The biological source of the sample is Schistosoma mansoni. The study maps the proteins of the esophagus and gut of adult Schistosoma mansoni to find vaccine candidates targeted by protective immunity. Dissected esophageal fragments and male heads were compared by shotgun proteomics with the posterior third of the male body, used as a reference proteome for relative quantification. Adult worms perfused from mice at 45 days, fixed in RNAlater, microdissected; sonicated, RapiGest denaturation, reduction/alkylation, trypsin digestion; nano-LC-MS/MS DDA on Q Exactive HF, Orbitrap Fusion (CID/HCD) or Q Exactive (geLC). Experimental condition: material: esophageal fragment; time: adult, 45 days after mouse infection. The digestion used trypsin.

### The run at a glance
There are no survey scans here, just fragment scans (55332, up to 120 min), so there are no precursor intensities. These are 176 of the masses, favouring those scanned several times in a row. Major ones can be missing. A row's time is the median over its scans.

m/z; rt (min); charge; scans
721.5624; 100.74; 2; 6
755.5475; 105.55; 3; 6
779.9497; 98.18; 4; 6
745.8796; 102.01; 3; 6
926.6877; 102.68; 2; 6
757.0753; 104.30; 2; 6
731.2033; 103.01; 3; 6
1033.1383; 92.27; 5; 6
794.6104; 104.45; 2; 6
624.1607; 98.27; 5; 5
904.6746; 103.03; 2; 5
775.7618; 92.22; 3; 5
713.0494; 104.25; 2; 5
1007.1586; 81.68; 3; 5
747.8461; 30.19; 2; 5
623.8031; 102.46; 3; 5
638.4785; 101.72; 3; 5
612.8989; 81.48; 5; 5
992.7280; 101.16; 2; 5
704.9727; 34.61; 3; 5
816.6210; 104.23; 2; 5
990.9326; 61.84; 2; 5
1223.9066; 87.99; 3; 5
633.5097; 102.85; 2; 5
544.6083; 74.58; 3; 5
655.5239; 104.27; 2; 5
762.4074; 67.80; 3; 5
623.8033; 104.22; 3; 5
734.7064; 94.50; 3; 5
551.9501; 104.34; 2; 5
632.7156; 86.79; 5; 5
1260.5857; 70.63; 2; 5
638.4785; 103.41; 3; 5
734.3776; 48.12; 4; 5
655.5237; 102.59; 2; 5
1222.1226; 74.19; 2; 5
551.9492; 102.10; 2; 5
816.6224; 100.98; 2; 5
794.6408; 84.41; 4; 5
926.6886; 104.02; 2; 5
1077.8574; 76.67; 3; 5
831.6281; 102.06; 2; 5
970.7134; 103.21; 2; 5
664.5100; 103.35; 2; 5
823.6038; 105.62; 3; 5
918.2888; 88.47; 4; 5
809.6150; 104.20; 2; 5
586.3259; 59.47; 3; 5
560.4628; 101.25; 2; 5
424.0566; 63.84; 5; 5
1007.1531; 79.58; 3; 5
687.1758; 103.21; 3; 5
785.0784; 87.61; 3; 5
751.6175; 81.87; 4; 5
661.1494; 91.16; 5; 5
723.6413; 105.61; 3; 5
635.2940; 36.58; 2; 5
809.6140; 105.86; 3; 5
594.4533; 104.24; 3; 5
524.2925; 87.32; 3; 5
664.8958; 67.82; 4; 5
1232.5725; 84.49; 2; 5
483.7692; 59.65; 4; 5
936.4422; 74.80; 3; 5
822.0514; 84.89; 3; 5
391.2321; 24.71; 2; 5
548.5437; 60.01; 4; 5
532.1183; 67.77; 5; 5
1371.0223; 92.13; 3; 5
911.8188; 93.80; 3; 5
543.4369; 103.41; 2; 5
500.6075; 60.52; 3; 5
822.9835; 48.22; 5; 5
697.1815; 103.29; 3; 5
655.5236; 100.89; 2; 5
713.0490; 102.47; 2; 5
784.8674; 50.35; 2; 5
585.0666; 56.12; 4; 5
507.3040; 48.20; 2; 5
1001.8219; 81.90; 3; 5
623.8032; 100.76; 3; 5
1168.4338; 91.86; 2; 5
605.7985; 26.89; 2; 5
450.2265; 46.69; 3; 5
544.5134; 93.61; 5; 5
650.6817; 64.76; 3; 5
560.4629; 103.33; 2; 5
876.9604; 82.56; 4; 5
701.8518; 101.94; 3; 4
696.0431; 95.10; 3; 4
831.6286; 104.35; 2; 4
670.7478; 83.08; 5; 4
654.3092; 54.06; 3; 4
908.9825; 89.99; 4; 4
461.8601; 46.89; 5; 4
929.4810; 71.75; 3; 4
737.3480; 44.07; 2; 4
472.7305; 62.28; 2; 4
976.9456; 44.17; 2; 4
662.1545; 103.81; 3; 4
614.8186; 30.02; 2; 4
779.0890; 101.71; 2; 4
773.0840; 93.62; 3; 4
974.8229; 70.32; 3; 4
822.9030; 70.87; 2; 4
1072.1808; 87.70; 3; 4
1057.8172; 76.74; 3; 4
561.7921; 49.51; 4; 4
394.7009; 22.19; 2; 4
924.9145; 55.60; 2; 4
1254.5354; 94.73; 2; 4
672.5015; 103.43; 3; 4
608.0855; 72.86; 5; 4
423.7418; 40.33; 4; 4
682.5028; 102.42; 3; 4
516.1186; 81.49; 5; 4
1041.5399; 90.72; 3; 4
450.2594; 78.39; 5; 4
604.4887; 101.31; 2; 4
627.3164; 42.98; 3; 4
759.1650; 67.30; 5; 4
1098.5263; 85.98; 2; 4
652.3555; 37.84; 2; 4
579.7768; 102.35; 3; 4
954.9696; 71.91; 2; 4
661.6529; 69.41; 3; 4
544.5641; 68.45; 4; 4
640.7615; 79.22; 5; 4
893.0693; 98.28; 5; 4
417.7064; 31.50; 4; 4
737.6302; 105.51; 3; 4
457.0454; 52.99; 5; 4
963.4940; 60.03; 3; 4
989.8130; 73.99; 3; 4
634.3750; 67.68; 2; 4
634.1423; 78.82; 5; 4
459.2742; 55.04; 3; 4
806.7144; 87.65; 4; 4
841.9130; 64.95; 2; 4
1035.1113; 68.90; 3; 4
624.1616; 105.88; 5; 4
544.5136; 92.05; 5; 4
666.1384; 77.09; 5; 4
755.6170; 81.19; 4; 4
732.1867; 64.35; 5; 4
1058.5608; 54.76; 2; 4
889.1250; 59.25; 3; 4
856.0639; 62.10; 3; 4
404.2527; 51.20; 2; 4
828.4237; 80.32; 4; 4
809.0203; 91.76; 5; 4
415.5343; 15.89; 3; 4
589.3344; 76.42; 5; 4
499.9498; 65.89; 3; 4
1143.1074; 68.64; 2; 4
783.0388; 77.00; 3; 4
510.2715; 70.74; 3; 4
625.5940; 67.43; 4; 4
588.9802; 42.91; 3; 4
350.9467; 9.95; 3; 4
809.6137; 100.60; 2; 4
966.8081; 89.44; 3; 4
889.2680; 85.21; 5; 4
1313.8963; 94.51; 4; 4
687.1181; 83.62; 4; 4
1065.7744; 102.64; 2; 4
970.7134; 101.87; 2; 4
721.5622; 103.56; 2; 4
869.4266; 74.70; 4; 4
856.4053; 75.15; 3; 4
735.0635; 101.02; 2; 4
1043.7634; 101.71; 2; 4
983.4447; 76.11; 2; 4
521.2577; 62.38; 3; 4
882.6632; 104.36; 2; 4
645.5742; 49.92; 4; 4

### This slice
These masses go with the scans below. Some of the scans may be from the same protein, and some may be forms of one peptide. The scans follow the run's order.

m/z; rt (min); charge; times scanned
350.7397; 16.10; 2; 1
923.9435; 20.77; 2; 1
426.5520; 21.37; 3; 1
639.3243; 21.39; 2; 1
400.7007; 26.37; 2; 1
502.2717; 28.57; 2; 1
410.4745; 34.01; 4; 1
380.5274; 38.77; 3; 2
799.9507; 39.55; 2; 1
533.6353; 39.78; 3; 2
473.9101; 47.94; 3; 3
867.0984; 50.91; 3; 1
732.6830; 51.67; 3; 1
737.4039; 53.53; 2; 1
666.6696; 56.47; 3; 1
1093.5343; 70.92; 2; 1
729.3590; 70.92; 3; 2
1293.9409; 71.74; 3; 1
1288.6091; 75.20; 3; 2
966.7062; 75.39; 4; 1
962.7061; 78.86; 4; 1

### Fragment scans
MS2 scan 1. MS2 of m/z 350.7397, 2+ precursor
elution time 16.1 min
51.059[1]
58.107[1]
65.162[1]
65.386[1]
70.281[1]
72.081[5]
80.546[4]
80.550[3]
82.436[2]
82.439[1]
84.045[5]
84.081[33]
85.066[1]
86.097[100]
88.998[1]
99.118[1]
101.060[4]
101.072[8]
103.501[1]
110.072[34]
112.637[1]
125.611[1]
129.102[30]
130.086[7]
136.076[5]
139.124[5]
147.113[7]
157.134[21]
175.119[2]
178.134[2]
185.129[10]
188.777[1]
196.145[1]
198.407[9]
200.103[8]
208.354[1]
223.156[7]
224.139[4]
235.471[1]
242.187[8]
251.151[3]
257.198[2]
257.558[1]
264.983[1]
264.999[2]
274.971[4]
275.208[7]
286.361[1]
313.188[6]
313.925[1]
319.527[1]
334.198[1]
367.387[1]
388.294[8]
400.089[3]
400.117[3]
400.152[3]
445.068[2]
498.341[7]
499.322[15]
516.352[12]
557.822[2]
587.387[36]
Best candidate: not identified

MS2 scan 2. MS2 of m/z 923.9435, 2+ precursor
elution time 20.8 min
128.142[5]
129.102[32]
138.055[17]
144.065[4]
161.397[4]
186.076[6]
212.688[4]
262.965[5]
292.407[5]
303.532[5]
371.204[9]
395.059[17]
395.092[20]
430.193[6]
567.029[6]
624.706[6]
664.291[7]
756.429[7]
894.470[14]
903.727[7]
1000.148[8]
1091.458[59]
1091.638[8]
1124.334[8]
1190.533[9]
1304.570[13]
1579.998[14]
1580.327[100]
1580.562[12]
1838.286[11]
Best candidate: VKDSLNVSESTSNDHSK
Reliability: very likely, 90%
Next best: none close
From: Putative eukaryotic translation initiation factor 4e-binding protein (G4VLC5)
Ions assigned:
m/z 129.102: y(1)-H2O
m/z 371.204: y(3)
m/z 430.193: int DSLN
m/z 756.429: b(7)
m/z 1091.458: y(10)
m/z 1190.533: y(11)
m/z 1304.570: y(12)

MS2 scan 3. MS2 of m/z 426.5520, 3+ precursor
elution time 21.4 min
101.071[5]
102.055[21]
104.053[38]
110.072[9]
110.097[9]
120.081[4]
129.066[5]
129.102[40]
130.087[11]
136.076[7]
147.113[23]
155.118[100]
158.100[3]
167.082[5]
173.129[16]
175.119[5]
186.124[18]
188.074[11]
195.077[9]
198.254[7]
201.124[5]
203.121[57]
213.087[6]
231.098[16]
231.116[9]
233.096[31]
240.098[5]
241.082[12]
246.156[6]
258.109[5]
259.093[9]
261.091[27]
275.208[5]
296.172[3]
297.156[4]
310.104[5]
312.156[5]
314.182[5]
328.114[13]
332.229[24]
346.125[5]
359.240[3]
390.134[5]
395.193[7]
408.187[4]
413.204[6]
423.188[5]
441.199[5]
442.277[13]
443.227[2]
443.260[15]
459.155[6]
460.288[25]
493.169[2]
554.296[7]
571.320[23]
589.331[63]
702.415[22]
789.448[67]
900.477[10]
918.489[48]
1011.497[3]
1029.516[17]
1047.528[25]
Best candidate: VMEESIEQGKK
Reliability: near certain, 99%
Next best: none close
From: Putative universal stress protein (G4VIW9)
Ions assigned:
m/z 101.071: immonium Q
m/z 102.055: immonium E
m/z 104.053: immonium M
m/z 129.102: y(1)-H2O
m/z 130.087: y(1)-NH3
m/z 147.113: y(1)
m/z 173.129: int SI-CO
m/z 186.124: int GK
m/z 201.124: int SI
m/z 203.121: a(2)
m/z 231.098: int EE-CO
m/z 231.116: b(2)
m/z 233.096: int ME-CO
m/z 240.098: int EQ-H2O
m/z 241.082: int EE-H2O
m/z 258.109: int EQ
m/z 259.093: int EE
m/z 261.091: int ME
m/z 275.208: y(2)
m/z 314.182: int QGK
m/z 328.114: int EES-H2O
m/z 332.229: y(3)
m/z 346.125: int EES
m/z 390.134: int MEE
m/z 442.277: y(4)-H2O
m/z 443.227: int EQGK
m/z 443.260: y(4)-NH3
m/z 460.288: y(4)
m/z 571.320: y(5)-H2O
m/z 589.331: y(5)
m/z 702.415: y(6)
m/z 789.448: y(7)
m/z 900.477: y(8)-H2O
m/z 918.489: y(8)
m/z 1029.516: y(9)-H2O
m/z 1047.528: y(9)

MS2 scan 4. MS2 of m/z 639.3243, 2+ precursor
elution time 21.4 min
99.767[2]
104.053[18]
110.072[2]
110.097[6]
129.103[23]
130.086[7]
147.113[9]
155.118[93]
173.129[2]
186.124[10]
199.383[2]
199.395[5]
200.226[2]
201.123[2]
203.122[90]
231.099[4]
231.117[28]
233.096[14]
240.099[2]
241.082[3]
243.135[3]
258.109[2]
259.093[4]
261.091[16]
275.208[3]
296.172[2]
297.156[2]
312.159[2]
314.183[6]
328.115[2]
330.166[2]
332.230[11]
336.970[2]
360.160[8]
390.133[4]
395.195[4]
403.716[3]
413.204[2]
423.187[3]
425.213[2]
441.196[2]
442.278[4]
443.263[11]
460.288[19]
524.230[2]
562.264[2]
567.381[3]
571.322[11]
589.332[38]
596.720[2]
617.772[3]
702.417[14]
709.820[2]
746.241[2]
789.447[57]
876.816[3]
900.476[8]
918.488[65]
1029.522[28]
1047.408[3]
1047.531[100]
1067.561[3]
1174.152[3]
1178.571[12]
Same neutral mass as scan 3, in a different charge state and at about the same time. The peaks in common include scan 3's y(2), y(3), y(4), y(5), y(6), y(7), y(8) and y(9).
Best candidate: VMEESIEQGKK
Reliability: near certain, 99%
Next best: none close
From: Putative universal stress protein (G4VIW9)
Ions assigned:
m/z 104.053: immonium M
m/z 129.103: y(1)-H2O
m/z 130.086: y(1)-NH3
m/z 147.113: y(1)
m/z 173.129: int SI-CO
m/z 186.124: int GK
m/z 201.123: int SI
m/z 203.122: a(2)
m/z 231.099: int EE-CO
m/z 231.117: b(2)
m/z 233.096: int ME-CO
m/z 240.099: int EQ-H2O
m/z 241.082: int EE-H2O
m/z 243.135: int IE
m/z 258.109: int EQ
m/z 259.093: int EE
m/z 261.091: int ME
m/z 275.208: y(2)
m/z 314.183: int QGK
m/z 330.166: int ESI
m/z 332.230: y(3)
m/z 360.160: b(3)
m/z 390.133: int MEE
m/z 442.278: y(4)-H2O
m/z 443.263: y(4)-NH3
m/z 460.288: y(4)
m/z 571.322: y(5)-H2O
m/z 589.332: y(5)
m/z 702.417: y(6)
m/z 789.447: y(7)
m/z 900.476: y(8)-H2O
m/z 918.488: y(8)
m/z 1029.522: y(9)-H2O
m/z 1047.531: y(9)
m/z 1178.571: y(10)

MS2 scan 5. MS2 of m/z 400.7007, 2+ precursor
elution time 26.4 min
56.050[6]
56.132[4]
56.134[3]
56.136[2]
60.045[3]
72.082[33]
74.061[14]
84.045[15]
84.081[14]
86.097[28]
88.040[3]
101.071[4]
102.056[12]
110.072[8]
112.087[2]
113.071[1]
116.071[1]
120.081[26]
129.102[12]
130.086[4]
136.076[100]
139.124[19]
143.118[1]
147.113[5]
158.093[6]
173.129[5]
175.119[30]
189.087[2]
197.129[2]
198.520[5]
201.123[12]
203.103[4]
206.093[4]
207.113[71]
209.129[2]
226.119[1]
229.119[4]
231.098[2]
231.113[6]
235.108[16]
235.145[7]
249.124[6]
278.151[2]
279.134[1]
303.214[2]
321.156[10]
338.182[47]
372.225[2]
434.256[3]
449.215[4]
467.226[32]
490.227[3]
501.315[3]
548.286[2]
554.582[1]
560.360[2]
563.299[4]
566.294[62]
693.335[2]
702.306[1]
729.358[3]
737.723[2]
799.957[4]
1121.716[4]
Best candidate: none found

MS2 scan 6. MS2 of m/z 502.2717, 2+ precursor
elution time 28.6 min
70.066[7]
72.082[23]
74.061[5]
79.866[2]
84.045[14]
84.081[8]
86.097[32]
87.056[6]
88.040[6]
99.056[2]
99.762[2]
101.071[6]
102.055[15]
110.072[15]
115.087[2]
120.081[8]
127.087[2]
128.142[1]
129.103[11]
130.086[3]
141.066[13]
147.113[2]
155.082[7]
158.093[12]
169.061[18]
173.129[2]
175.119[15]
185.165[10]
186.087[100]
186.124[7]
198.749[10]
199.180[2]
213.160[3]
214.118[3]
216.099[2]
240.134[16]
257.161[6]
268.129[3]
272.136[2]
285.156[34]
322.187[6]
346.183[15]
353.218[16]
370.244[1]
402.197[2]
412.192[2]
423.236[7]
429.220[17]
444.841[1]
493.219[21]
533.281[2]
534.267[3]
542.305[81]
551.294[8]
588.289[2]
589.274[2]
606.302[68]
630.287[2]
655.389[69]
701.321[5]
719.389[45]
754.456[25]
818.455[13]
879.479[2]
Best candidate: ANVILM(+15.99)GNR
Reliability: near certain, 99%
Next best: none close
From: Putative universal stress protein (G4VIW9)
Ions assigned:
m/z 72.082: immonium V
m/z 86.097: immonium L/I
m/z 87.056: immonium N
m/z 158.093: a(2)
m/z 169.061: b(2)-NH3
m/z 175.119: y(1)
m/z 185.165: int VI-CO
m/z 186.087: b(2)
m/z 186.124: int NV-CO
m/z 213.160: int VI
m/z 214.118: int NV
m/z 257.161: a(3)
m/z 268.129: b(3)-NH3
m/z 272.136: y(2)-NH3
m/z 285.156: b(3)
m/z 346.183: y(3)
m/z 429.220: y(4)-CH4SO
m/z 493.219: y(4)
m/z 542.305: y(5)-CH4SO
m/z 589.274: y(5)-NH3
m/z 606.302: y(5)
m/z 655.389: y(6)-CH4SO
m/z 719.389: y(6)
m/z 754.456: y(7)-CH4SO
m/z 818.455: y(7)

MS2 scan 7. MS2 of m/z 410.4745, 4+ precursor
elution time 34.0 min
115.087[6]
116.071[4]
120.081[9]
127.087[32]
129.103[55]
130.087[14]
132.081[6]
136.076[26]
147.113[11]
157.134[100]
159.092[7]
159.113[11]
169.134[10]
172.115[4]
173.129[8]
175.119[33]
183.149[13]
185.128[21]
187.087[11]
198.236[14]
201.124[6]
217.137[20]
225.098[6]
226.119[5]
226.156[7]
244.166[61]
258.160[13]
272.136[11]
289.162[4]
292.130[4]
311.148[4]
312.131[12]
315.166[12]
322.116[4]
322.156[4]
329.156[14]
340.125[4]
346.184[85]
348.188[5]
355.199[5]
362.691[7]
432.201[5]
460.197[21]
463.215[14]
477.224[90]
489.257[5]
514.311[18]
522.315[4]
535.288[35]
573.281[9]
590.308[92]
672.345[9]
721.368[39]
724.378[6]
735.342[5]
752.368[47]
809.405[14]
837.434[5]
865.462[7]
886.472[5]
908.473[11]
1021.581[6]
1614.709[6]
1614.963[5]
Best candidate: AISDHKANVILMGNR
Reliability: near certain, 99%
Next best: none close
From: Putative universal stress protein (G4VIW9)
Ions assigned:
m/z 157.134: a(2)
m/z 173.129: int IS-CO
m/z 175.119: y(1)
m/z 185.128: b(2)
m/z 201.124: int IS
m/z 244.166: a(3)
m/z 272.136: y(2)-NH3
m/z 289.162: y(2)
m/z 322.116: int SDH-H2O
m/z 329.156: y(3)-NH3
m/z 340.125: int SDH
m/z 346.184: y(3)
m/z 460.197: y(4)-NH3
m/z 477.224: y(4)
m/z 573.281: y(5)-NH3
m/z 590.308: y(5)
m/z 724.378: b(14)-NH3++

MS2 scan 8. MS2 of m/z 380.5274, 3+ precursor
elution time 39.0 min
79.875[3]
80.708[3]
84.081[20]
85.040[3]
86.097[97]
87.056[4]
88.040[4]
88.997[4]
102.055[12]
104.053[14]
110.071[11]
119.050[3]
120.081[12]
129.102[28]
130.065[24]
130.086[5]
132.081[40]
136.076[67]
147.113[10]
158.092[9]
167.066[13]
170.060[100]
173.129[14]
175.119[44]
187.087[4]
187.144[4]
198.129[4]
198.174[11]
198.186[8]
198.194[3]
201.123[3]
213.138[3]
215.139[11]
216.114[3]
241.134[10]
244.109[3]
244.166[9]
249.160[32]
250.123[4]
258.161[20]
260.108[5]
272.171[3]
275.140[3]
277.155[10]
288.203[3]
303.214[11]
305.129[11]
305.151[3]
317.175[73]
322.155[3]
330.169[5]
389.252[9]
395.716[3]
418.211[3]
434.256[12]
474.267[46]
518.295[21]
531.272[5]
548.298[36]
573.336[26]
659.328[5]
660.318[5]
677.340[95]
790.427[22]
Best candidate: WYLENMKR
Reliability: near certain, 99%
Next best: none close
From: Putative universal stress protein (G4VIW9)
Ions assigned:
m/z 84.081: immonium K-NH3
m/z 86.097: immonium L/I
m/z 87.056: immonium N
m/z 102.055: immonium E
m/z 104.053: immonium M
m/z 136.076: immonium Y
m/z 158.092: y(1)-NH3
m/z 175.119: y(1)
m/z 303.214: y(2)
m/z 322.155: a(2)
m/z 330.169: y(5)-H2O++
m/z 395.716: y(6)++
m/z 434.256: y(3)
m/z 531.272: y(4)-NH3
m/z 548.298: y(4)
m/z 659.328: y(5)-H2O
m/z 660.318: y(5)-NH3
m/z 677.340: y(5)
m/z 790.427: y(6)

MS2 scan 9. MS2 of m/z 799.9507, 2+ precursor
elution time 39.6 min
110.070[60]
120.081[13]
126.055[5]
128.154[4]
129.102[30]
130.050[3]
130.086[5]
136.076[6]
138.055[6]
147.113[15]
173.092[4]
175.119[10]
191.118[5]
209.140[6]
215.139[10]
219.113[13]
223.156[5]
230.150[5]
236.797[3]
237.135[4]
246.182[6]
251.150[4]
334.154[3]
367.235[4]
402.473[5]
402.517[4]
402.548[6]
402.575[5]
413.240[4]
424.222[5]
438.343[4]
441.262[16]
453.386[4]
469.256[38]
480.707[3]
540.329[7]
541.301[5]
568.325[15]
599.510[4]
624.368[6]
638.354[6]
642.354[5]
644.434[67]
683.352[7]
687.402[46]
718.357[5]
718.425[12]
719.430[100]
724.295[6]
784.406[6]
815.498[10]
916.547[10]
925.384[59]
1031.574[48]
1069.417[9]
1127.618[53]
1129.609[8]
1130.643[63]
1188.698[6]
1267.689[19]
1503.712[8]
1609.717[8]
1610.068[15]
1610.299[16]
Best candidate: AFLHVDTKPGSSLVK
Reliability: near certain, 99%
Next best: none close
From: Putative universal stress protein (G4VIW9)
Ions assigned:
m/z 110.070: immonium H
m/z 120.081: immonium F
m/z 129.102: y(1)-H2O
m/z 130.086: y(1)-NH3
m/z 147.113: y(1)
m/z 191.118: a(2)
m/z 219.113: b(2)
m/z 246.182: y(2)
m/z 441.262: a(4)
m/z 469.256: b(4)
m/z 540.329: a(5)
m/z 541.301: int PGSSLV
m/z 568.325: b(5)
m/z 683.352: b(6)
m/z 687.402: y(7)
m/z 784.406: b(7)
m/z 815.498: y(8)
m/z 916.547: y(9)
m/z 1031.574: y(10)
m/z 1130.643: y(11)

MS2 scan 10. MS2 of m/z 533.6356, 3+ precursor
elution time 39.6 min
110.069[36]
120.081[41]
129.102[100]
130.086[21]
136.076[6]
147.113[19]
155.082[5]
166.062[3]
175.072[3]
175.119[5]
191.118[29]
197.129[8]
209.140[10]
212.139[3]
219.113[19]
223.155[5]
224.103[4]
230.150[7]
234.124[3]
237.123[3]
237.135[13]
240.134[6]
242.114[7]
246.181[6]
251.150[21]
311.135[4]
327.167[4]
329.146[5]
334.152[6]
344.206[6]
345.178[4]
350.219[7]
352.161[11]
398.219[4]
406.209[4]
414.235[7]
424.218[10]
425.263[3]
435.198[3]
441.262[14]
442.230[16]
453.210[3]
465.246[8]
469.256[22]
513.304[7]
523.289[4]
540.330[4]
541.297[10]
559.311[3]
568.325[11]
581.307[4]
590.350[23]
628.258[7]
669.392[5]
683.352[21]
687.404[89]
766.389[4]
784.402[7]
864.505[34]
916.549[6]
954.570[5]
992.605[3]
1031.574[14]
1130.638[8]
Same neutral mass as scan 9, in a different charge state and at about the same time. The peaks in common include that scan's b(6), b(7), y(1), y(2), y(7), y(9), y(10) and y(11).
Best candidate: AFLHVDTKPGSSLVK
Reliability: near certain, 99%
Next best: none close
From: Putative universal stress protein (G4VIW9)
Ions assigned:
m/z 110.069: immonium H
m/z 120.081: immonium F
m/z 129.102: y(1)-H2O
m/z 130.086: y(1)-NH3
m/z 147.113: y(1)
m/z 155.082: int PG
m/z 175.072: int SS
m/z 191.118: a(2)
m/z 209.140: int HV-CO
m/z 212.139: int TK-H2O
m/z 219.113: b(2)
m/z 223.155: int LH-CO
m/z 224.103: int PGS-H2O
m/z 230.150: int TK
m/z 237.135: int HV
m/z 242.114: int PGS
m/z 246.181: y(2)
m/z 251.150: int LH
m/z 327.167: int DTK-H2O
m/z 329.146: int PGSS
m/z 344.206: y(7)++
m/z 345.178: int DTK
m/z 350.219: int LHV
m/z 352.161: int HVD
m/z 398.219: int FLH
m/z 441.262: a(4)
m/z 442.230: int DTKP
m/z 453.210: int HVDT
m/z 465.246: int LHVD
m/z 469.256: b(4)
m/z 540.330: a(5)
m/z 541.297: int PGSSLV
m/z 568.325: b(5)
m/z 590.350: y(6)
m/z 669.392: y(7)-H2O
m/z 683.352: b(6)
m/z 687.404: y(7)
m/z 766.389: b(7)-H2O
m/z 784.402: b(7)
m/z 916.549: y(9)
m/z 1031.574: y(10)
m/z 1130.638: y(11)

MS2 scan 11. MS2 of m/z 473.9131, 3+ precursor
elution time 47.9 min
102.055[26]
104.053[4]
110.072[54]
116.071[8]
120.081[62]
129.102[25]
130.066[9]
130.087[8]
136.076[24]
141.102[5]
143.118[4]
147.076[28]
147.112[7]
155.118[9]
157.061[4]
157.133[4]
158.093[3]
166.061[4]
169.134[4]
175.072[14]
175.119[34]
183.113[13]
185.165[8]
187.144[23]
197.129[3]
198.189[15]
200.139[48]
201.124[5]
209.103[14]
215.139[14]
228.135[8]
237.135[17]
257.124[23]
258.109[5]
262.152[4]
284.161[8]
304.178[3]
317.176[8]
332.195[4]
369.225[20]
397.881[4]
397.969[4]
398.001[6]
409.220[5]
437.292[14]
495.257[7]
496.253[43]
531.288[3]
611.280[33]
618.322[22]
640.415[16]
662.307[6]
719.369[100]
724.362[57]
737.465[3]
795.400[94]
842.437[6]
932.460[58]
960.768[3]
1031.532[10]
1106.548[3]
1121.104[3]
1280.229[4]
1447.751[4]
Best candidate: SSTIVHALDSFSR
Reliability: near certain, 99%
Next best: none close
From: Putative transportin (A0A3Q0KS59)
Ions assigned:
m/z 110.072: immonium H
m/z 120.081: immonium F
m/z 147.076: a(2)
m/z 157.061: b(2)-H2O
m/z 158.093: y(1)-NH3
m/z 175.072: b(2)
m/z 175.119: y(1)
m/z 187.144: int TI-CO
m/z 197.129: int TI-H2O
m/z 209.103: int HA
m/z 215.139: int TI
m/z 237.135: int VH
m/z 258.109: b(3)-H2O
m/z 262.152: y(2)
m/z 409.220: y(3)
m/z 496.253: y(4)
m/z 611.280: y(5)
m/z 724.362: y(6)
m/z 795.400: y(7)
m/z 932.460: y(8)
m/z 1031.532: y(9)

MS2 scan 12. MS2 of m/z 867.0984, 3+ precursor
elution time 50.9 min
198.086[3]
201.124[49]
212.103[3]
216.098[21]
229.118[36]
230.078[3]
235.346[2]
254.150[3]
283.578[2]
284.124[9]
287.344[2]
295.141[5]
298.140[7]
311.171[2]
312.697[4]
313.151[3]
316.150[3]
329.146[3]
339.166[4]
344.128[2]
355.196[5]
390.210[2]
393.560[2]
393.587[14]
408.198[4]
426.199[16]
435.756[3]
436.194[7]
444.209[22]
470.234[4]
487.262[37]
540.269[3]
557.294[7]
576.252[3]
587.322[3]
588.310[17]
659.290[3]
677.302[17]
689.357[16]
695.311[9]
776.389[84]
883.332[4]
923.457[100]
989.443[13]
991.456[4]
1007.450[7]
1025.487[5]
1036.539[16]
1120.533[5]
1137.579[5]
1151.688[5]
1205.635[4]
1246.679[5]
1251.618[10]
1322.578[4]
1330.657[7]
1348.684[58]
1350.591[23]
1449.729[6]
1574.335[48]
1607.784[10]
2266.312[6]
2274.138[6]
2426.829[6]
Best candidate: DLSQIPSNHGTTPGGTLFSTTPGGTR
Reliability: near certain, 99%
Next best: none close
From: Putative eukaryotic translation initiation factor 4e-binding protein (G4VLC5)
Ions assigned:
m/z 198.086: int SQ-H2O
m/z 201.124: a(2)
m/z 212.103: int PGG
m/z 216.098: int SQ
m/z 229.118: b(2)
m/z 298.140: b(3)-H2O
m/z 313.151: int TPGG
m/z 316.150: b(3)
m/z 390.210: y(4)
m/z 426.199: b(4)-H2O
m/z 436.194: int PSNH
m/z 444.209: b(4)
m/z 470.234: y(5)-NH3
m/z 487.262: y(5)
m/z 540.269: b(5)-NH3
m/z 557.294: b(5)
m/z 588.310: y(6)
m/z 689.357: y(7)
m/z 776.389: y(8)
m/z 923.457: y(9)
m/z 1036.539: y(10)
m/z 1137.579: y(11)
m/z 1348.684: y(14)
m/z 1449.729: y(15)

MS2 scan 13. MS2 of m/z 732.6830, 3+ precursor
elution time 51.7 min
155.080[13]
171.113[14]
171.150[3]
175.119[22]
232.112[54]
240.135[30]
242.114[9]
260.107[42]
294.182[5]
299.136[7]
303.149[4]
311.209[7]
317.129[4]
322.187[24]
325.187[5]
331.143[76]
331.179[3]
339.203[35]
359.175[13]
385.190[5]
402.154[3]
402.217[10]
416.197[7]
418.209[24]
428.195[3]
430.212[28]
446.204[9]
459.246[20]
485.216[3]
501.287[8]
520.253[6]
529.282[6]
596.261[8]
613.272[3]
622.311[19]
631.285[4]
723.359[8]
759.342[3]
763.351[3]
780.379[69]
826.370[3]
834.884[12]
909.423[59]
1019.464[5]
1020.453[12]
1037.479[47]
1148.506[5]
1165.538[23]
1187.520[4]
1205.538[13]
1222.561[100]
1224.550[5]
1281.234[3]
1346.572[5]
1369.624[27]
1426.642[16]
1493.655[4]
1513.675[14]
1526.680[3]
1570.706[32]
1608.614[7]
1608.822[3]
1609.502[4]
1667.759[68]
Best candidate: GIC(+57.02)VVPGSGFGQQEGTYHFR
Reliability: near certain, 99%
Next best: none close
From: alanine transaminase (G4VPX8)
Ions assigned:
m/z 171.113: b(2)
m/z 175.119: y(1)
m/z 232.112: int C(+57.02)V-CO
m/z 242.114: int PGS
m/z 260.107: int C(+57.02)V
m/z 299.136: int PGSG
m/z 303.149: a(3)
m/z 322.187: y(2)
m/z 331.143: b(3)
m/z 359.175: int C(+57.02)VV
m/z 402.217: a(4)
m/z 430.212: b(4)
m/z 446.204: int PGSGF
m/z 459.246: y(3)
m/z 501.287: a(5)
m/z 529.282: b(5)
m/z 622.311: y(4)
m/z 723.359: y(5)
m/z 763.351: y(6)-NH3
m/z 780.379: y(6)
m/z 909.423: y(7)
m/z 1019.464: y(8)-H2O
m/z 1020.453: y(8)-NH3
m/z 1037.479: y(8)
m/z 1148.506: y(9)-NH3
m/z 1165.538: y(9)
m/z 1205.538: y(10)-NH3
m/z 1222.561: y(10)
m/z 1369.624: y(11)
m/z 1426.642: y(12)
m/z 1513.675: y(13)
m/z 1570.706: y(14)
m/z 1667.759: y(15)

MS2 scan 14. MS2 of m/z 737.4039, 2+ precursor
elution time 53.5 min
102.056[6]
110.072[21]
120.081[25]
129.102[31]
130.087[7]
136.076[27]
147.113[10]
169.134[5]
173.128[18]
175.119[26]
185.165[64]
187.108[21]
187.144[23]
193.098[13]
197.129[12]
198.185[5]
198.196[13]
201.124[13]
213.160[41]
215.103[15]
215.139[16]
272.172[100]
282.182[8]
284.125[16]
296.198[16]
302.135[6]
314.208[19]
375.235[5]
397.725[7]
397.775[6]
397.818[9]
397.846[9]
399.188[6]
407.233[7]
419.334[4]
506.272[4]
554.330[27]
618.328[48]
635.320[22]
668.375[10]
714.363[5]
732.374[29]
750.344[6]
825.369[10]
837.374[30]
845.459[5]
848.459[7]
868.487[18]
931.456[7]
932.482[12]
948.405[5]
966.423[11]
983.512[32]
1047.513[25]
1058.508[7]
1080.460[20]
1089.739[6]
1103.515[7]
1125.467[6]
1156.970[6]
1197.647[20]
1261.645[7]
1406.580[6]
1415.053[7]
Best candidate: VLTLDSINPNM(+15.99)IK
Reliability: near certain, 99%
Next best: none close
From: alanine transaminase (G4VPX8)
Ions assigned:
m/z 129.102: y(1)-H2O
m/z 130.087: y(1)-NH3
m/z 147.113: y(1)
m/z 185.165: a(2)
m/z 213.160: b(2)
m/z 296.198: b(3)-H2O
m/z 314.208: b(3)
m/z 407.233: y(3)
m/z 554.330: y(5)-CH4SO
m/z 618.328: y(5)
m/z 668.375: y(6)-CH4SO
m/z 732.374: y(6)
m/z 845.459: y(7)
m/z 868.487: y(8)-CH4SO
m/z 932.482: y(8)
m/z 983.512: y(9)-CH4SO
m/z 1047.513: y(9)
m/z 1197.647: y(11)-CH4SO
m/z 1261.645: y(11)

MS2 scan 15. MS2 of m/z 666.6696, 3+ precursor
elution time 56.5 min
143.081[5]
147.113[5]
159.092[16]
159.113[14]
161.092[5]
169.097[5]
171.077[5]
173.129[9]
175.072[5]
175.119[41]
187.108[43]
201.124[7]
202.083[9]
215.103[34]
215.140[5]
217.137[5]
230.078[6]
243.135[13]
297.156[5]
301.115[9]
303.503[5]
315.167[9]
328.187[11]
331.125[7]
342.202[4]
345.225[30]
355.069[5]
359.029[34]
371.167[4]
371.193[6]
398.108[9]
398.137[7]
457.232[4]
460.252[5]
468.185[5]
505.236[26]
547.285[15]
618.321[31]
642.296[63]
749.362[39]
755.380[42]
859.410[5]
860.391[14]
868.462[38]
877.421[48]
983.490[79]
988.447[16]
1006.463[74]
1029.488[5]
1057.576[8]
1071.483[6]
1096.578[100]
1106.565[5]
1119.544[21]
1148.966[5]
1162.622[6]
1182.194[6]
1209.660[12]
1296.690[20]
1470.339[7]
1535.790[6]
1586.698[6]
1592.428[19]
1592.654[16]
Best candidate: VSTNDANSIIDILHTNDR
Reliability: near certain, 99%
Next best: none close
From: non-specific serine/threonine protein kinase (A0A5K4F4F1)
Ions assigned:
m/z 159.113: a(2)
m/z 169.097: b(2)-H2O
m/z 173.129: int SI-CO
m/z 175.119: y(1)
m/z 187.108: b(2)
m/z 201.124: int SI
m/z 202.083: int NS
m/z 230.078: int ND
m/z 297.156: int NSI-H2O
m/z 301.115: int NDA
m/z 315.167: int NSI
m/z 331.125: int TND
m/z 342.202: int IID
m/z 468.185: int HTND
m/z 505.236: y(4)
m/z 642.296: y(5)
m/z 755.380: y(6)
m/z 868.462: y(7)
m/z 983.490: y(8)
m/z 1096.578: y(9)
m/z 1209.660: y(10)
m/z 1296.690: y(11)

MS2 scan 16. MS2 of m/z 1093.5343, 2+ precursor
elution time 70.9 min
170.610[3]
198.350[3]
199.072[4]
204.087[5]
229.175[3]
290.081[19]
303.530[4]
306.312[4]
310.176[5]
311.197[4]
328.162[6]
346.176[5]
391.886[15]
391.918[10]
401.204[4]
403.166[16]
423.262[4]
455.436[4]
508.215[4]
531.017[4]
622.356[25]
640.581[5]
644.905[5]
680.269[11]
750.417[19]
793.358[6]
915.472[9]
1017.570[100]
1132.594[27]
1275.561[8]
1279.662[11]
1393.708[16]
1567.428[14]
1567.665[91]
Best candidate: GGYC(+57.02)ELLNFDPAVQAQLYK
Reliability: near certain, 99%
Next best: none close
From: alanine transaminase (G4VPX8)
Ions assigned:
m/z 290.081: int C(+57.02)E
m/z 310.176: y(2)
m/z 328.162: int QAQ
m/z 403.166: int C(+57.02)EL
m/z 423.262: y(3)
m/z 622.356: y(5)
m/z 680.269: b(6)
m/z 750.417: y(6)
m/z 793.358: b(7)
m/z 1017.570: y(9)
m/z 1132.594: y(10)
m/z 1279.662: y(11)
m/z 1393.708: y(12)

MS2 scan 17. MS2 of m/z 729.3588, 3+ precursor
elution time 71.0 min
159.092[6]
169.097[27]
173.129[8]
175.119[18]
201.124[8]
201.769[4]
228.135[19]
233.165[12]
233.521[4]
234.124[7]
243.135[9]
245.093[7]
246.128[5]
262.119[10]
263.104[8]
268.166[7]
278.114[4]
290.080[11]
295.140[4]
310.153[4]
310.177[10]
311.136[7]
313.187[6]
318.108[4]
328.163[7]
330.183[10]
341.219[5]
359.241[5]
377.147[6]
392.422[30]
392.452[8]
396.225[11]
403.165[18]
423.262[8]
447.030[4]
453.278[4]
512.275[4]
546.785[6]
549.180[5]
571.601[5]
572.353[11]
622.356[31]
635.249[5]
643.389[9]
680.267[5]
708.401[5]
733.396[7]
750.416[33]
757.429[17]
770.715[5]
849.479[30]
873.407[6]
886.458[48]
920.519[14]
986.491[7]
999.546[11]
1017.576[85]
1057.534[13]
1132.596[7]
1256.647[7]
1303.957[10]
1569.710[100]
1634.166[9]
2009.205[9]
The same neutral mass as scan 16, at another charge and at about the same time. Shared peaks include that scan's b(6), y(2), y(3), y(5), y(6), y(9) and y(10).
Best candidate: GGYC(+57.02)ELLNFDPAVQAQLYK
Reliability: near certain, 99%
Next best: none close
From: alanine transaminase (G4VPX8)
Ions assigned:
m/z 268.166: int PAV
m/z 278.114: b(3)
m/z 310.177: y(2)
m/z 313.187: int AQL
m/z 328.163: int QAQ
m/z 341.219: int LLN
m/z 377.147: int NFD
m/z 396.225: int PAVQ
m/z 403.165: int C(+57.02)EL
m/z 423.262: y(3)
m/z 549.180: b(5)-H2O
m/z 622.356: y(5)
m/z 680.267: b(6)
m/z 733.396: y(6)-NH3
m/z 750.416: y(6)
m/z 849.479: y(7)
m/z 920.519: y(8)
m/z 1017.576: y(9)
m/z 1132.596: y(10)

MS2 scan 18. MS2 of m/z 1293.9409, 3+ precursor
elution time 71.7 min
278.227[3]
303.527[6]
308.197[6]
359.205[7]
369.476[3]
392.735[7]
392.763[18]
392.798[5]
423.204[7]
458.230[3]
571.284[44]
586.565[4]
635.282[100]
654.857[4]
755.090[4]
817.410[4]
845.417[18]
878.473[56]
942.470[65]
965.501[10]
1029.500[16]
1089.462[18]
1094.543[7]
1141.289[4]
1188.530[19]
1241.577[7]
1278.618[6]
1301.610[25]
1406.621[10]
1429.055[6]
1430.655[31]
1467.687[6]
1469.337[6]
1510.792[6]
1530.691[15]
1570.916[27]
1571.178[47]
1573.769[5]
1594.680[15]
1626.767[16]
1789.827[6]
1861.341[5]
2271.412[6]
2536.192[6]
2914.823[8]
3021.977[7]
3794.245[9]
Best candidate: DTDC(+57.02)ITFVHVIEPVYNTPAIGMTM(+15.99)ESPPIPDM(+15.99)TR
Reliability: very likely, 90%
Next best: none close
From: Putative universal stress protein (G4VIW9)
Ions assigned:
m/z 308.197: int PPI
m/z 359.205: y(3)-CH4SO
m/z 423.204: y(3)
m/z 571.284: y(5)-CH4SO
m/z 635.282: y(5)
m/z 845.417: y(7)
m/z 878.473: y(8)-CH4SO
m/z 942.470: y(8)
m/z 965.501: y(9)-CH4SO
m/z 1029.500: y(9)
m/z 1089.462: b(9)
m/z 1094.543: y(10)-CH4SO
m/z 1188.530: b(10)
m/z 1241.577: y(11)-CH4SO
m/z 1301.610: b(11)
m/z 1406.621: y(12)
m/z 1430.655: b(12)
m/z 1530.691: y(14)-CH4SO
m/z 1594.680: y(14)
m/z 1626.767: b(14)
m/z 1789.827: b(15)

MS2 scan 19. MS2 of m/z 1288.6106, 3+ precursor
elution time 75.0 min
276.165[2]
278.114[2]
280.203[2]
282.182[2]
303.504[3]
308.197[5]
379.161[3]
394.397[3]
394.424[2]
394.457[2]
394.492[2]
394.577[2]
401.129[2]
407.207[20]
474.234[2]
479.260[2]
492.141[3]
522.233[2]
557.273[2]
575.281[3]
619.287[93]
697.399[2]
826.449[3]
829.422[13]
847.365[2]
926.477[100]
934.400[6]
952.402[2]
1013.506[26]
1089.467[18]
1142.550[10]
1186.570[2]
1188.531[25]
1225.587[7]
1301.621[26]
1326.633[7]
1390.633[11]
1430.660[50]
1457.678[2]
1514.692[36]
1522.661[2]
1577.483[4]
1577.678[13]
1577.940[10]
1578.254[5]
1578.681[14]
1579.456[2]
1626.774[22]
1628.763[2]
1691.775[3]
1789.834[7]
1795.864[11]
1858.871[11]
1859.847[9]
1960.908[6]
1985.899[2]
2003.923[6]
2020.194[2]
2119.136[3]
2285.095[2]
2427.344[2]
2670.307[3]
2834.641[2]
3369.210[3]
Against scan 18, the neutral mass is about 15.99 Da lighter. Recurring here: that scan's b(9), b(10), b(11), b(12), b(14) and b(15). Moved by the same mass: that scan's y(3) to 407.207, y(5) to 619.287, y(7) to 829.422, y(8) to 926.477, y(9) to 1013.506.
Best candidate: DTDC(+57.02)ITFVHVIEPVYNTPAIGMTM(+15.99)ESPPIPDMTR
Reliability: very likely, 95%
Next best: none close
From: Putative universal stress protein (G4VIW9)
Ions assigned:
m/z 276.165: y(2)
m/z 278.114: int YN
m/z 282.182: int PAI
m/z 308.197: int PPI
m/z 379.161: int YNT
m/z 407.207: y(3)
m/z 474.234: int PVYN
m/z 479.260: int HVIE
m/z 492.141: b(4)
m/z 522.233: y(4)
m/z 575.281: int PVYNT
m/z 619.287: y(5)
m/z 829.422: y(7)
m/z 926.477: y(8)
m/z 934.400: b(8)-H2O
m/z 952.402: b(8)
m/z 1013.506: y(9)
m/z 1089.467: b(9)
m/z 1142.550: y(10)
m/z 1188.531: b(10)
m/z 1225.587: y(11)-CH4SO
m/z 1301.621: b(11)
m/z 1326.633: y(12)-CH4SO
m/z 1390.633: y(12)
m/z 1430.660: b(12)
m/z 1457.678: y(13)-CH4SO
m/z 1514.692: y(14)-CH4SO
m/z 1578.681: y(14)
m/z 1626.774: b(14)
m/z 1691.775: y(15)
m/z 1789.834: b(15)
m/z 1795.864: y(17)-CH4SO
m/z 1859.847: y(17)
m/z 1960.908: y(18)

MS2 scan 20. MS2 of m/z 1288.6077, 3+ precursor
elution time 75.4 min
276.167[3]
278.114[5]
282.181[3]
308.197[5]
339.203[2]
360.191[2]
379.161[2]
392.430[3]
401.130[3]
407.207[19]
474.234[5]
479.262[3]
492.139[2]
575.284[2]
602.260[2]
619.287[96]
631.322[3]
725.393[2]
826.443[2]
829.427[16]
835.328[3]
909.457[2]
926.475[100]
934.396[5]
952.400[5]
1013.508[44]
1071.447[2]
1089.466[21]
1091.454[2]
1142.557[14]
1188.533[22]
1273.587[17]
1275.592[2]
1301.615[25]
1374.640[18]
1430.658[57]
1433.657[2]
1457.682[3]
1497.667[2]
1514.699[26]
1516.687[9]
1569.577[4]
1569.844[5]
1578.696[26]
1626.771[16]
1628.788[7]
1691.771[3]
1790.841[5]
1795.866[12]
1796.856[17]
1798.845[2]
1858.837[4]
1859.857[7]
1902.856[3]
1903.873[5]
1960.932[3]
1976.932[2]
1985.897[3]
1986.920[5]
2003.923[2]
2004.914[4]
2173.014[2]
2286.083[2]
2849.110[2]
The same precursor as scan 19 and at about the same time. A modification may sit on another residue here, which would move the fragments between the two sites. Recurring here: scan 19's y(7), y(8), y(9), y(10), y(14), y(15), y(17) and y(18).
Best candidate: DTDC(+57.02)ITFVHVIEPVYNTPAIGM(+15.99)TMESPPIPDMTR
Reliability: near certain, 99%
Next best: none close
From: Putative universal stress protein (G4VIW9)
Ions assigned:
m/z 276.167: y(2)
m/z 278.114: int YN
m/z 282.181: int PAI
m/z 308.197: int PPI
m/z 339.203: int PAIG
m/z 360.191: int PVY
m/z 379.161: int YNT
m/z 407.207: y(3)
m/z 474.234: int PVYN
m/z 479.262: int HVIE
m/z 492.139: b(4)
m/z 575.284: int PVYNT
m/z 602.260: y(5)-NH3
m/z 619.287: y(5)
m/z 829.427: y(7)
m/z 835.328: b(7)-H2O
m/z 909.457: y(8)-NH3
m/z 926.475: y(8)
m/z 934.396: b(8)-H2O
m/z 952.400: b(8)
m/z 1013.508: y(9)
m/z 1071.447: b(9)-H2O
m/z 1089.466: b(9)
m/z 1142.557: y(10)
m/z 1188.533: b(10)
m/z 1273.587: y(11)
m/z 1301.615: b(11)
m/z 1374.640: y(12)
m/z 1430.658: b(12)
m/z 1457.682: y(13)-CH4SO
m/z 1514.699: y(14)-CH4SO
m/z 1578.696: y(14)
m/z 1626.771: b(14)
m/z 1691.771: y(15)
m/z 1795.866: y(17)-CH4SO
m/z 1796.856: y(17)-CH4SO 13C
m/z 1859.857: y(17)
m/z 1903.873: b(16)
m/z 1960.932: y(18)
m/z 1976.932: a(17)
m/z 1986.920: b(17)-H2O
m/z 2004.914: b(17)
m/z 2173.014: b(19)
m/z 2286.083: b(20)

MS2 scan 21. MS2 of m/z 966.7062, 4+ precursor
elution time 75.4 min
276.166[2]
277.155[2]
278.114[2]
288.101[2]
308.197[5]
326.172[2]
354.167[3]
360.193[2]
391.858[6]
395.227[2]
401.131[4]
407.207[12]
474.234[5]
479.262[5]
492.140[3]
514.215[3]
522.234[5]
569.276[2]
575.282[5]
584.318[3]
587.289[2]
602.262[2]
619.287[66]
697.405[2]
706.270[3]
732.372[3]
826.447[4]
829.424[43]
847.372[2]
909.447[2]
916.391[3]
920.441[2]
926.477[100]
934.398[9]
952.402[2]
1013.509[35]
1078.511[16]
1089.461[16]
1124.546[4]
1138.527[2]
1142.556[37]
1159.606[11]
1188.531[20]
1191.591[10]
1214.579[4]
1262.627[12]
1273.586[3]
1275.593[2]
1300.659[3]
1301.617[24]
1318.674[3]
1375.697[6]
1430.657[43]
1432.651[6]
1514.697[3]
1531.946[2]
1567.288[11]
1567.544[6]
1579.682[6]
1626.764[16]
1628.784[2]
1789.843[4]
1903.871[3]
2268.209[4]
The same neutral mass as scan 20, at another charge and at about the same time. The peaks in common include scan 20's y(2), y(3), y(5), y(7), y(8), y(9), y(10) and y(11).
Best candidate: DTDC(+57.02)ITFVHVIEPVYNTPAIGM(+15.99)TMESPPIPDMTR
Reliability: very likely, 95%
Next best: none close
From: Putative universal stress protein (G4VIW9)
Ions assigned:
m/z 276.166: y(2)
m/z 278.114: int YN
m/z 308.197: int PPI
m/z 326.172: int EPV
m/z 360.193: int PVY
m/z 395.227: int SPPI
m/z 407.207: y(3)
m/z 474.234: int PVYN
m/z 479.262: int HVIE
m/z 492.140: b(4)
m/z 522.234: y(4)
m/z 575.282: int PVYNT
m/z 587.289: int PAIGM(+15.99)T
m/z 602.262: y(5)-NH3
m/z 619.287: y(5)
m/z 706.270: b(6)
m/z 732.372: y(6)
m/z 829.424: y(7)
m/z 909.447: y(8)-NH3
m/z 926.477: y(8)
m/z 934.398: b(8)-H2O
m/z 952.402: b(8)
m/z 1013.509: y(9)
m/z 1078.511: b(19)-NH3++
m/z 1089.461: b(9)
m/z 1124.546: y(10)-H2O
m/z 1142.556: y(10)
m/z 1188.531: b(10)
m/z 1273.586: y(11)
m/z 1301.617: b(11)
m/z 1430.657: b(12)
m/z 1514.697: y(14)-CH4SO
m/z 1626.764: b(14)
m/z 1789.843: b(15)
m/z 1903.871: b(16)

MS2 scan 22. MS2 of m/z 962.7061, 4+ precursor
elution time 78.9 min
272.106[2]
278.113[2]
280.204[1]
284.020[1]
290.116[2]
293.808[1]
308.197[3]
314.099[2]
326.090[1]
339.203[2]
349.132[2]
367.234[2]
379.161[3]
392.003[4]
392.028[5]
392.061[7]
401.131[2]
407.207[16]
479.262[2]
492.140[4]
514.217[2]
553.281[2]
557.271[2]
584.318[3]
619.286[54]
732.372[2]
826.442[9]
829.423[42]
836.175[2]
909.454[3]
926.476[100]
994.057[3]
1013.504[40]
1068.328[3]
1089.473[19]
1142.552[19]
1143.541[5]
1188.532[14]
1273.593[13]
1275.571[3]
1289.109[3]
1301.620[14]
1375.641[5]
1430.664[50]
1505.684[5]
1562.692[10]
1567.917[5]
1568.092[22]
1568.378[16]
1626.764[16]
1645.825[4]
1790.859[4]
Against scan 21, the neutral mass is about 16.00 Da lighter. The peaks in common include scan 21's y(3), y(5), y(6), y(7), y(8), y(9), y(10) and y(11).
Best candidate: DTDC(+57.02)ITFVHVIEPVYNTPAIGMTMESPPIPDMTR
Reliability: very likely, 90%
Next best: none close
From: Putative universal stress protein (G4VIW9)
Ions assigned:
m/z 272.106: int GMT-H2O
m/z 278.113: int YN
m/z 290.116: int GMT
m/z 308.197: int PPI
m/z 314.099: b(3)-H2O
m/z 339.203: int PAIG
m/z 379.161: int YNT
m/z 407.207: y(3)
m/z 479.262: int HVIE
m/z 492.140: b(4)
m/z 619.286: y(5)
m/z 732.372: y(6)
m/z 829.423: y(7)
m/z 909.454: y(8)-NH3
m/z 926.476: y(8)
m/z 1013.504: y(9)
m/z 1089.473: b(9)
m/z 1142.552: y(10)
m/z 1188.532: b(10)
m/z 1273.593: y(11)
m/z 1301.620: b(11)
m/z 1430.664: b(12)
m/z 1505.684: y(13)
m/z 1562.692: y(14)

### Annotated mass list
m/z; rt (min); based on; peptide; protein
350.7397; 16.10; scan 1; no label; -
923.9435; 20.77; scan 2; VKDSLNVSESTSNDHSK; Putative eukaryotic translation initiation factor 4e-binding protein (G4VLC5)
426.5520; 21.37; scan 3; VMEESIEQGKK; Putative universal stress protein (G4VIW9)
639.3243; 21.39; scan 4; VMEESIEQGKK; Putative universal stress protein (G4VIW9)
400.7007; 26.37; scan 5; no label; -
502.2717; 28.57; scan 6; ANVILM(+15.99)GNR; Putative universal stress protein (G4VIW9)
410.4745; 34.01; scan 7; AISDHKANVILMGNR; Putative universal stress protein (G4VIW9)
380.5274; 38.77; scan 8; WYLENMKR; Putative universal stress protein (G4VIW9)
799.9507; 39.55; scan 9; AFLHVDTKPGSSLVK; Putative universal stress protein (G4VIW9)
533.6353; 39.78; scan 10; AFLHVDTKPGSSLVK; Putative universal stress protein (G4VIW9)
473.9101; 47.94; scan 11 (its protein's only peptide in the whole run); SSTIVHALDSFSR; Putative transportin (A0A3Q0KS59) (rests on one peptide)
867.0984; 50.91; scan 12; DLSQIPSNHGTTPGGTLFSTTPGGTR; Putative eukaryotic translation initiation factor 4e-binding protein (G4VLC5)
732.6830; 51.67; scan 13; GIC(+57.02)VVPGSGFGQQEGTYHFR; alanine transaminase (G4VPX8)
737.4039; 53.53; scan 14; VLTLDSINPNM(+15.99)IK; alanine transaminase (G4VPX8)
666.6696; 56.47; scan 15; VSTNDANSIIDILHTNDR; non-specific serine/threonine protein kinase (A0A5K4F4F1)
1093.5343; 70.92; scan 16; GGYC(+57.02)ELLNFDPAVQAQLYK; alanine transaminase (G4VPX8)
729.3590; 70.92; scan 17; GGYC(+57.02)ELLNFDPAVQAQLYK; alanine transaminase (G4VPX8)
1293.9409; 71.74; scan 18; DTDC(+57.02)ITFVHVIEPVYNTPAIGMTM(+15.99)ESPPIPDM(+15.99)TR; Putative universal stress protein (G4VIW9)
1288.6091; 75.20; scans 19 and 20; DTDC(+57.02)ITFVHVIEPVYNTPAIGM(+15.99)TMESPPIPDMTR; Putative universal stress protein (G4VIW9)
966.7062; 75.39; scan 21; DTDC(+57.02)ITFVHVIEPVYNTPAIGM(+15.99)TMESPPIPDMTR; Putative universal stress protein (G4VIW9)
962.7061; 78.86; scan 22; DTDC(+57.02)ITFVHVIEPVYNTPAIGMTMESPPIPDMTR; Putative universal stress protein (G4VIW9)

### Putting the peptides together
- Scans 2 and 12: 2 peptides of Putative eukaryotic translation initiation factor 4e-binding protein (G4VLC5). These scans cover residues 18-43 and 92-108 of its 121 residues.
- Scans 3, 4, 6, 7, 8, 9, 10, 18, 19, 20, 21 and 22: 6 peptides of Putative universal stress protein (G4VIW9). These scans cover residues 27-79 and 97-126 of its 160 residues.
- Scans 13, 14, 16 and 17: 3 peptides of alanine transaminase (G4VPX8). These scans cover residues 4-16, 309-327 and 433-452 of its 481 residues.